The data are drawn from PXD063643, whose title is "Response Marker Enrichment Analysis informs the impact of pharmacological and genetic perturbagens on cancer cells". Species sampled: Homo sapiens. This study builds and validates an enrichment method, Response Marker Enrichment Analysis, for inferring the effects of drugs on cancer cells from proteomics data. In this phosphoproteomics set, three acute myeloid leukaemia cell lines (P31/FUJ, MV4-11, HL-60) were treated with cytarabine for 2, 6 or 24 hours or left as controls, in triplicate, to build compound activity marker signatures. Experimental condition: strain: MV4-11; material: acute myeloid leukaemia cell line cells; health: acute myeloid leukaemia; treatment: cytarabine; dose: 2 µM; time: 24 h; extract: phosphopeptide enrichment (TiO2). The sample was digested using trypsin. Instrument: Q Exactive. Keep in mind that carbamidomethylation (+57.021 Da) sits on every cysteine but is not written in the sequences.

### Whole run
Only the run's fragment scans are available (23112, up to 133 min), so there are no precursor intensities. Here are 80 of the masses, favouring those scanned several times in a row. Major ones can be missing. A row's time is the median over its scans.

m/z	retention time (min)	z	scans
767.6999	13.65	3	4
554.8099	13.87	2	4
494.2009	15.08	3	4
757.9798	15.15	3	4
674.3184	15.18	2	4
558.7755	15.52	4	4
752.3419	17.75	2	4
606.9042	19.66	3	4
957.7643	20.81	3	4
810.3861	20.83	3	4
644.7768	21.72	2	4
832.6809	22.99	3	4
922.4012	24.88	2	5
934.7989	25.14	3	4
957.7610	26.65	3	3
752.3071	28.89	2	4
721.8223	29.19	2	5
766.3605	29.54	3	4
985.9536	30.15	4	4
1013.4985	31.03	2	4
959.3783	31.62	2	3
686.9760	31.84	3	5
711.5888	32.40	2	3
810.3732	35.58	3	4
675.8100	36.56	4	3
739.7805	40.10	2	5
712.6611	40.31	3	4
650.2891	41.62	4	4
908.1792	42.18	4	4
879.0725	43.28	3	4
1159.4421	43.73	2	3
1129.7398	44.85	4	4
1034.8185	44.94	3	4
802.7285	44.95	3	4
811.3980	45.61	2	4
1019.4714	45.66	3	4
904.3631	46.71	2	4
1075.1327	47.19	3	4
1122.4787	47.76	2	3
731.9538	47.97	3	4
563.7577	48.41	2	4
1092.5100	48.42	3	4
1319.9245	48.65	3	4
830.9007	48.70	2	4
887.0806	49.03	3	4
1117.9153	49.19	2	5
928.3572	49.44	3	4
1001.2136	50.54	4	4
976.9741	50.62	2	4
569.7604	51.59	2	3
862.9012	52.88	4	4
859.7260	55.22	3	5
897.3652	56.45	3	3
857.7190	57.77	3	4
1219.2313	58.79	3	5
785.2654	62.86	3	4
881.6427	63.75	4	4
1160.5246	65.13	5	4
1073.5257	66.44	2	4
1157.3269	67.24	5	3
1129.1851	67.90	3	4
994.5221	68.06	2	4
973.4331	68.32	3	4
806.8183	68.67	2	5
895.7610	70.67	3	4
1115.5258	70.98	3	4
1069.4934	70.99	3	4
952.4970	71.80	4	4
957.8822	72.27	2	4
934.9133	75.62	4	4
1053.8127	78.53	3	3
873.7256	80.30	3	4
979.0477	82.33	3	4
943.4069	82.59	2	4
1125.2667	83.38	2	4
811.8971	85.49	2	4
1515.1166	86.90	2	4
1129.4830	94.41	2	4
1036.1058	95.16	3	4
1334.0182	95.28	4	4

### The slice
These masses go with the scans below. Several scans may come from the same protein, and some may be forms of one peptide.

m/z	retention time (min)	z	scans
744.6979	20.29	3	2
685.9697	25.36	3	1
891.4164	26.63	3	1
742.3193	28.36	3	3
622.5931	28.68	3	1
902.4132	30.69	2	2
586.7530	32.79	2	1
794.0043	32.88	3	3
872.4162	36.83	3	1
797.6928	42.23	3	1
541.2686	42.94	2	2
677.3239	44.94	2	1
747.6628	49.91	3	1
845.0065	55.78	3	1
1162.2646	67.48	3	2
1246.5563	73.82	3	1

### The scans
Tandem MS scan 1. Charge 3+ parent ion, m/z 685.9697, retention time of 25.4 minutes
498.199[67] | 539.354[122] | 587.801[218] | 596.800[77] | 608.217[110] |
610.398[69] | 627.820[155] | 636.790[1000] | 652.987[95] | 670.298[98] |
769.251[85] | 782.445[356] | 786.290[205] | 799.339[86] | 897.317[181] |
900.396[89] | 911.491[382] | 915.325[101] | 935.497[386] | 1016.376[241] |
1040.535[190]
Ions assigned:
498.199	y4
539.354	b5
610.398	b6
769.251	y6-NH3
782.445	b8
786.290	y6
897.317	y7-H2O
911.491	b9
915.325	y7
1016.376	y8
1040.535	b10
Candidate sequences:
#1 KPLSLAGDEETECQSS[Phospho]PK 70%
#2 KPLSLAGDEETECQS[Phospho]SPK 20%
Positional isomers that this scan does not fully resolve.
Source protein: tRNA 2'-phosphotransferase 1 (TRPT1, Q86TN4)

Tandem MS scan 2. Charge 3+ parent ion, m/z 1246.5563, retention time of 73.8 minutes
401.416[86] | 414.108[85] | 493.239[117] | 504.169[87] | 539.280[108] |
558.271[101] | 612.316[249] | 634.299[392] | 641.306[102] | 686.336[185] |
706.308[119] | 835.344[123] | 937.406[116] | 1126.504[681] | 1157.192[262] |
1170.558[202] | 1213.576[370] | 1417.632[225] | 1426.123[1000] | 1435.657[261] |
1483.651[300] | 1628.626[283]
Ions assigned:
493.239	b5-NH3
706.308	y6
835.344	y7
1126.504	y9
1426.123	y23++
1628.626	y13
Candidate sequences:
#1 LGPQNFIDETS[Phospho]DIENLLKEEEDYKEENNDSK with an M+2 precursor 35%
#2 LGPQNFIDET[Phospho]SDIENLLKEEEDYKEENNDSK with an M+2 precursor 15%
Positional isomers that this scan does not fully resolve.
Source protein: Ribosome biogenesis protein BMS1 homolog (BMS1, Q14692), if the peptide is right

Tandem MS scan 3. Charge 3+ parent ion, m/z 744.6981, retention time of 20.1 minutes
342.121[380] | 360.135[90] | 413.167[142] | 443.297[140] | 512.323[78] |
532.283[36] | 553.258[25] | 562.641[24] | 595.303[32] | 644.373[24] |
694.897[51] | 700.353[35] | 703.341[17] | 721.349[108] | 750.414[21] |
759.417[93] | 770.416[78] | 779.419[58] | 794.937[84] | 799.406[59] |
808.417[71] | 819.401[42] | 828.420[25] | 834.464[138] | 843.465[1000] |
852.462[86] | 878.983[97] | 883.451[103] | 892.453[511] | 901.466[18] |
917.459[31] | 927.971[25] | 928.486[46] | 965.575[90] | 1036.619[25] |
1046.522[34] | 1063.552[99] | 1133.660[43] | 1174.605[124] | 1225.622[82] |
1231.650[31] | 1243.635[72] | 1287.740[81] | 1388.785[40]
Ions assigned:
360.135	b3
413.167	b4-H2O
443.297	y4
512.323	y5-H3PO4
532.283	y9++
808.417	y15-H2O++
852.462	y17-H3PO4++
892.453	y17-H2O++
901.466	y17++
927.971	y18-H2O++
965.575	y9-H3PO4
1036.619	y10-H3PO4
1046.522	y9-NH3
1063.552	y9
1133.660	y11-H3PO4
1231.650	y11
Candidate sequences:
#1 [Acetyl]-SETAPAETATPAPVEKS[Phospho]PAKK 90%
Source protein: Histone H1.5 (H1-5, P16401)

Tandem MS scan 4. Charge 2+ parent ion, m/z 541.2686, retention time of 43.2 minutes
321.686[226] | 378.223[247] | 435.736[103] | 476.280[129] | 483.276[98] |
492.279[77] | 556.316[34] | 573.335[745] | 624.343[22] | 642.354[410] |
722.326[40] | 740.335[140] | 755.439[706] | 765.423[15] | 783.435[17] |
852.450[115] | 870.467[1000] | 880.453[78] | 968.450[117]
Ions assigned:
321.686	y6-H3PO4++
378.223	y7-H3PO4++
435.736	y8-H3PO4++
476.280	y4
492.279	prec-H3PO4++
556.316	y5-NH3
573.335	y5
642.354	y6-H3PO4
722.326	y6-H2O
740.335	y6
755.439	y7-H3PO4
870.467	y8-H3PO4
968.450	y8
Candidate sequences:
#1 IDIS[Phospho]PSTLR 98%
Source protein: Bcl-2-associated transcription factor 1 (BCLAF1, Q9NYF8)

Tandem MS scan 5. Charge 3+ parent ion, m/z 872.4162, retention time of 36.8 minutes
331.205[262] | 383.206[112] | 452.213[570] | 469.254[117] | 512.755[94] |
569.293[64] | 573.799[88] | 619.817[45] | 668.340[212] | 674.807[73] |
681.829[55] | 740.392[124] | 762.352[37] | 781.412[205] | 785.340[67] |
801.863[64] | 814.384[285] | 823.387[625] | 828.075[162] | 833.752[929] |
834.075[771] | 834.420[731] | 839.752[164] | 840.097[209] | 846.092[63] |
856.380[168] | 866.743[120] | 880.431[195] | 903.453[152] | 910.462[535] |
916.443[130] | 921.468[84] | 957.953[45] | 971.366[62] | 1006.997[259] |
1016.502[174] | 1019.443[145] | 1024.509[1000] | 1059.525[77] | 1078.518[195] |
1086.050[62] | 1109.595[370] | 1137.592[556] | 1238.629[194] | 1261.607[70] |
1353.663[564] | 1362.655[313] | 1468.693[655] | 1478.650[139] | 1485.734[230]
Ions assigned:
383.206	b3
512.755	b9++
569.293	b10++
619.817	b11++
668.340	b6
781.412	b7
785.340	y7
839.752	prec-H3PO4+++
856.380	y8
866.743	prec-NH3+++
880.431	b15++
910.462	b8
921.468	y9-H3PO4
957.953	b17-NH3++
1006.997	b18-H2O++
1019.443	y9
1024.509	b9
1059.525	b19++
1109.595	a10
1137.592	b10
1238.629	b11
1353.663	b12
1468.693	b13
1478.650	y13
Candidate sequences:
#1 RPEPSTLENITDDKYATVSS[Phospho]PSK 50%
#2 RPEPSTLENITDDKYAT[Phospho]VSSPSK 15%
#3 RPEPSTLENITDDKYATVSSPS[Phospho]K 15%
#4 RPEPSTLENITDDKYATVS[Phospho]SPSK 15%
Positional isomers that this scan does not fully resolve.
Source protein: OTU domain-containing protein 4 (OTUD4, Q01804)

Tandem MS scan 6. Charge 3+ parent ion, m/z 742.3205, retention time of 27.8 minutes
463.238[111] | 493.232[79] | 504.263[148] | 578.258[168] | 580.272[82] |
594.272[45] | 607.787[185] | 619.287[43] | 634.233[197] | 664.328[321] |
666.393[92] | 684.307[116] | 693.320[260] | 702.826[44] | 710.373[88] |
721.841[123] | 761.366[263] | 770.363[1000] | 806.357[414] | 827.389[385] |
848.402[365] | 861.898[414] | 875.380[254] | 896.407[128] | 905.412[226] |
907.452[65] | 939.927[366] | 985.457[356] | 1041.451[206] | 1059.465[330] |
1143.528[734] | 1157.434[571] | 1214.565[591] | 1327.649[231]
Ions assigned:
493.232	y9++
504.263	y4
607.787	y12++
619.287	y5
664.328	y13++
721.841	y14++
761.366	y7
770.363	y15++
827.389	y16++
848.402	y8
861.898	y17-H3PO4++
905.412	y18-H3PO4++
985.457	y9
1143.528	y11
1214.565	y12
1327.649	y13
Candidate sequences:
#1 VMSSS[Phospho]NPDLAGTHSAADEEVK 70%
#2 VMSS[Phospho]SNPDLAGTHSAADEEVK 20%
#3 VMS[Phospho]SSNPDLAGTHSAADEEVK 5%
Positional isomers that this scan does not fully resolve.
Source protein: Dedicator of cytokinesis protein 8 (DOCK8, Q8NF50)

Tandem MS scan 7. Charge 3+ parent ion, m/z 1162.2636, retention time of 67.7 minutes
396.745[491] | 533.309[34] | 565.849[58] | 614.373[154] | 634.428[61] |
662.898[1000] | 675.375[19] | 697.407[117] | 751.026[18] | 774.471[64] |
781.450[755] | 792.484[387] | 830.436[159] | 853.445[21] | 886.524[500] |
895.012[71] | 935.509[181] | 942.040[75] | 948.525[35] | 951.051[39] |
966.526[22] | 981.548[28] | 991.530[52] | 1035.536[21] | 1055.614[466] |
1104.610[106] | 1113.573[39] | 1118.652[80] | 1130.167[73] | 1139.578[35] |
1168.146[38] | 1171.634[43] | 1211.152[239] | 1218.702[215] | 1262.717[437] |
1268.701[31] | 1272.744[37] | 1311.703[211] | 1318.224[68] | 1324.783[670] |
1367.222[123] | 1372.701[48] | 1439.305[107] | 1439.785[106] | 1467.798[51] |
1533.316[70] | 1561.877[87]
Ions assigned:
396.745	y7++
533.309	PPPQI internal
565.849	y10++
614.373	y11++
662.898	y12++
697.407	y13-H3PO4++
781.450	y15-H3PO4++
792.484	y7
830.436	y15++
853.445	b8
886.524	y17-H3PO4++
935.509	y17++
948.525	b9-H2O
966.526	b9
1035.536	b10-H2O
1055.614	y20-H3PO4++
1104.610	y20++
1211.152	y23-H3PO4++
1324.783	y12
1561.877	y15-H3PO4
Candidate sequences:
#1 ILEGPQQSLSGS[Phospho]PLQPIPAS[Phospho]PPPQIPPGLRPR 65%
#2 ILEGPQQSLS[Phospho]GSPLQPIPAS[Phospho]PPPQIPPGLRPR 25%
Positional isomers that this scan does not fully resolve.
Source protein: DNA-directed RNA polymerase I subunit RPA34 (POLR1G, O15446)

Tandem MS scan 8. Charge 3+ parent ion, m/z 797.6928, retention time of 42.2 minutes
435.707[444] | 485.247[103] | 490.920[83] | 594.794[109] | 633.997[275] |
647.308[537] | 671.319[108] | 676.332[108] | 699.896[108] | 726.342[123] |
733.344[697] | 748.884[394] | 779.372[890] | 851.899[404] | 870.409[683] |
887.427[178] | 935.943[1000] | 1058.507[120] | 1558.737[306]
Ions assigned:
435.707	y8++
485.247	y9++
676.332	y6
733.344	y7
779.372	y15++
870.409	y8
Candidate sequences:
#1 VSPAS[Phospho]PAGSPSADFAVHGESLGDR 25%
#2 VSPASPAGS[Phospho]PSADFAVHGESLGDR 20%
#3 VS[Phospho]PASPAGSPSADFAVHGESLGDR 15%
Positional isomers that this scan does not fully resolve.
Source protein: Endosome-associated-trafficking regulator 1 (ENTR1, Q96C92), if the peptide is right

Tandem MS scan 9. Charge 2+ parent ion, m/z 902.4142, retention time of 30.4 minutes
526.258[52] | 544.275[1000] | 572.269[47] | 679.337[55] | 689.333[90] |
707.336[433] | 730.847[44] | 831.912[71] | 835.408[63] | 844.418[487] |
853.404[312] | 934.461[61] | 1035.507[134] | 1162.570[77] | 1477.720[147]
Ions assigned:
526.258	y6-H2O
544.275	y6
572.269	b6-H3PO4
689.333	y7-H2O
707.336	y7
934.461	y9
1035.507	y10
1162.570	b11-H3PO4
Candidate sequences:
#1 KTSAS[Phospho]DVTNIYPGDAGK 35%
#2 KTS[Phospho]ASDVTNIYPGDAGK 30%
#3 KT[Phospho]SASDVTNIYPGDAGK 20%
Positional isomers that this scan does not fully resolve.
Source protein: Rab3 GTPase-activating protein catalytic subunit (RAB3GAP1, Q15042)

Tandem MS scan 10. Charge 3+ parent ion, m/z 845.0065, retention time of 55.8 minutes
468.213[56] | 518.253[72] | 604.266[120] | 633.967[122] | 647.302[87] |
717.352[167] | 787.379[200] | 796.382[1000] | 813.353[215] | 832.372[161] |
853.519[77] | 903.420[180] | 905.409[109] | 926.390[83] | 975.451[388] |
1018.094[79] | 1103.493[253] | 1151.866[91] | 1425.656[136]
Ions assigned: none
Candidate sequences: not identified

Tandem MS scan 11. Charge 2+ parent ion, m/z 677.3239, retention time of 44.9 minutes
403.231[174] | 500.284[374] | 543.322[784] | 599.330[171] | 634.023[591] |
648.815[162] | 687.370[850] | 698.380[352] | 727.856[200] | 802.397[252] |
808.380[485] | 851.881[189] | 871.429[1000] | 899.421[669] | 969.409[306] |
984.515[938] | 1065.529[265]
Ions assigned:
543.322	y5
648.815	y12++
687.370	y7
802.397	y8
871.429	y9-H3PO4
969.409	y9
984.515	y10-H3PO4
Candidate sequences:
#1 GTLLS[Phospho]DGSPALSR 99%
Source protein: Rho guanine nucleotide exchange factor 18 (ARHGEF18, Q6ZSZ5)

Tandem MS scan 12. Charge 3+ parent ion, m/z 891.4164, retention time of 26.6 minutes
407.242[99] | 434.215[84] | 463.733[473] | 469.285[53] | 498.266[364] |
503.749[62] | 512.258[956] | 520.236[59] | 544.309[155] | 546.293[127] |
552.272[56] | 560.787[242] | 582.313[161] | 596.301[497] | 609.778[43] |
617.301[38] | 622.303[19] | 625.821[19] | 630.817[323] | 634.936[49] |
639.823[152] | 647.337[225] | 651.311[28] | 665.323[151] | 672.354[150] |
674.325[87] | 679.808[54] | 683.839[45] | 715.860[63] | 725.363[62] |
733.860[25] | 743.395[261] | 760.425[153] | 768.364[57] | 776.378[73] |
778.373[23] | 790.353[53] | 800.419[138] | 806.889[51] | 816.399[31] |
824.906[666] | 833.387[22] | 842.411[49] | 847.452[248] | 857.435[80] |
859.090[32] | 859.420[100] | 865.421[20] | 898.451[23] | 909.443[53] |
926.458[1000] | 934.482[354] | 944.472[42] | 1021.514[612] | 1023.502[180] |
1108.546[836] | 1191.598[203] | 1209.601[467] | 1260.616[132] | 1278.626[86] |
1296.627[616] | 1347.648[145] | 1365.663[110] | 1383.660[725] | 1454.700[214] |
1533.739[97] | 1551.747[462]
Ions assigned:
407.242	b4
463.733	b10-H3PO4++
512.258	b11-H3PO4++
546.293	y5
560.787	b12-H3PO4++
596.301	b13-H3PO4++
609.778	b12++
639.823	b14-H3PO4++
647.337	y6
672.354	b6
679.808	b14-H2O++
733.860	b16-H3PO4++
743.395	b7
760.425	y7
776.378	y16++
800.419	b8
816.399	y17-NH3++
824.906	y17++
847.452	y8
857.435	b9
859.420	y18-H3PO4++
926.458	b10-H3PO4
934.482	y9
1021.514	y10
1023.502	b11-H3PO4
1108.546	y11
1191.598	b13-H3PO4
1209.601	y12
1278.626	b14-H3PO4
1296.627	y13
1365.663	b15-H3PO4
1383.660	y14
1454.700	y15
1533.739	y16-H2O
1551.747	y16
Candidate sequences:
#1 GVHIHQAGGS[Phospho]PPASSTSSSSLTNDVAK 99%
Source protein: Regulatory-associated protein of mTOR (RPTOR, Q8N122)

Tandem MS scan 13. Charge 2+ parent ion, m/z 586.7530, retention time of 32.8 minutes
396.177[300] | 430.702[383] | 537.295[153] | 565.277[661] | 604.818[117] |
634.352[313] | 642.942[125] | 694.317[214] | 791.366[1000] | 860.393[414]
Ions assigned:
430.702	y7-H3PO4++
565.277	y4
694.317	y5
791.366	y6
860.393	y7-H3PO4
Candidate sequences:
#1 TLS[Phospho]PEFNER 99%
Source protein: Extended synaptotagmin-1 (ESYT1, Q9BSJ8)

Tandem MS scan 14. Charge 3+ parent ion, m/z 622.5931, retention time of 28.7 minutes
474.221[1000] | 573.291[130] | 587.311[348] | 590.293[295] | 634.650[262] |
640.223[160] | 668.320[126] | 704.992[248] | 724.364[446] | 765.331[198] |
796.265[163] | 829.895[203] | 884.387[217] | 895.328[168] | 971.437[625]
Ions assigned:
474.221	y4
587.311	y5
640.223	b10++
724.364	y6
765.331	y13-H3PO4++
796.265	b6
884.387	y7
895.328	b7
971.437	y8
Candidate sequences:
#1 THS[Phospho]FENVSCHLPDSR 65%
#2 T[Phospho]HSFENVSCHLPDSR 25%
Positional isomers that this scan does not fully resolve.
Source protein: DENN domain-containing protein 4C (DENND4C, Q5VZ89)

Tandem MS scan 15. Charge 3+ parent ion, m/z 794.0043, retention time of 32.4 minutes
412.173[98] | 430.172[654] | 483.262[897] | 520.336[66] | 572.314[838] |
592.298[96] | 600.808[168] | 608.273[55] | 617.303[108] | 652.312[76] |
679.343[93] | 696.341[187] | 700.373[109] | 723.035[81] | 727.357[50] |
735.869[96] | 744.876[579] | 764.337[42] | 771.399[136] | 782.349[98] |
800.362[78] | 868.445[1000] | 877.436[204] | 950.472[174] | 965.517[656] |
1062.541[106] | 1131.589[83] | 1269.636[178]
Ions assigned:
430.172	b3
483.262	y10++
572.314	y6
700.373	y7
782.349	b7-H2O
800.362	b7
965.517	y10
1131.589	y12-H3PO4
Candidate sequences:
#1 EHYPVSSPSS[Phospho]PS[Phospho]PPAQPGGVSR 30%
#2 EHYPVSSPS[Phospho]S[Phospho]PSPPAQPGGVSR 15%
#3 EHYPVSS[Phospho]PSS[Phospho]PSPPAQPGGVSR 15%
#4 EHYPVSS[Phospho]PSSPS[Phospho]PPAQPGGVSR 10%
Positional isomers that this scan does not fully resolve.
Source protein: Ankyrin repeat domain-containing protein 17 (ANKRD17, O75179), if the peptide is right

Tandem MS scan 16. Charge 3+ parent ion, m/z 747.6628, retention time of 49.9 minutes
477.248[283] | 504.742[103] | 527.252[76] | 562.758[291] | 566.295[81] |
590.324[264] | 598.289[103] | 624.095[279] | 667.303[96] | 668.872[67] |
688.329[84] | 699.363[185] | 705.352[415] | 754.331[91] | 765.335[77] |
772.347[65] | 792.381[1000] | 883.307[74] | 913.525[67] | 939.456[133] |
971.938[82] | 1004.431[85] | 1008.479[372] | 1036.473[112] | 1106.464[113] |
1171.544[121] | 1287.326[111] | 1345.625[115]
Ions assigned:
477.248	y4
504.742	y9-H3PO4++
590.324	y5
688.329	y6-NH3
705.352	y6
792.381	y7
939.456	y8
971.938	y19-H3PO4++
1008.479	y9-H3PO4
1106.464	y9
1171.544	y10-H3PO4
1345.625	y12-H3PO4
Candidate sequences:
#1 LSPPSSSAASSYS[Phospho]FSDLNSTR 90%
Source protein: Emerin (EMD, P50402)

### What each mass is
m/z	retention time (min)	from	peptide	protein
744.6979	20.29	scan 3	[Acetyl]-SETAPAETATPAPVEKS[Phospho]PAKK	H1-5
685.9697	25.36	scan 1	KPLSLAGDEETECQSS[Phospho]PK (site uncertain)	TRPT1
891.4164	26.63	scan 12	GVHIHQAGGS[Phospho]PPASSTSSSSLTNDVAK	RPTOR
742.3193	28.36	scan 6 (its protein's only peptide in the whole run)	VMSSS[Phospho]NPDLAGTHSAADEEVK (site uncertain)	DOCK8 (rests on one peptide)
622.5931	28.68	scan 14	THS[Phospho]FENVSCHLPDSR (site uncertain)	DENND4C
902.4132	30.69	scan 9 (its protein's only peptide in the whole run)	KTSAS[Phospho]DVTNIYPGDAGK (site uncertain)	RAB3GAP1 (rests on one peptide)
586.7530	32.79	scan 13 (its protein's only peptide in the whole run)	TLS[Phospho]PEFNER	ESYT1 (rests on one peptide)
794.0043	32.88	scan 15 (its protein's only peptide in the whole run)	EHYPVSSPSS[Phospho]PS[Phospho]PPAQPGGVSR (only a guess)	ANKRD17, if the peptide is right (rests on one peptide)
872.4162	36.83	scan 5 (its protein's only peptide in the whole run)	RPEPSTLENITDDKYATVSS[Phospho]PSK (site uncertain)	OTUD4 (rests on one peptide)
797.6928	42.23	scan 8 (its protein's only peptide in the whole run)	VSPAS[Phospho]PAGSPSADFAVHGESLGDR (only a guess)	ENTR1, if the peptide is right (rests on one peptide)
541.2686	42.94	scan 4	IDIS[Phospho]PSTLR	BCLAF1
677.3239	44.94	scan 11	GTLLS[Phospho]DGSPALSR	ARHGEF18
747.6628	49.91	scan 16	LSPPSSSAASSYS[Phospho]FSDLNSTR	EMD
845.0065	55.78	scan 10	unassigned	-
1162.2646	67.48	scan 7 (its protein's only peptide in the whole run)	ILEGPQQSLSGS[Phospho]PLQPIPAS[Phospho]PPPQIPPGLRPR (site uncertain)	POLR1G (rests on one peptide)
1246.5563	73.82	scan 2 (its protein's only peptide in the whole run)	LGPQNFIDETS[Phospho]DIENLLKEEEDYKEENNDSK with an M+2 precursor (only a guess)	BMS1, if the peptide is right (rests on one peptide)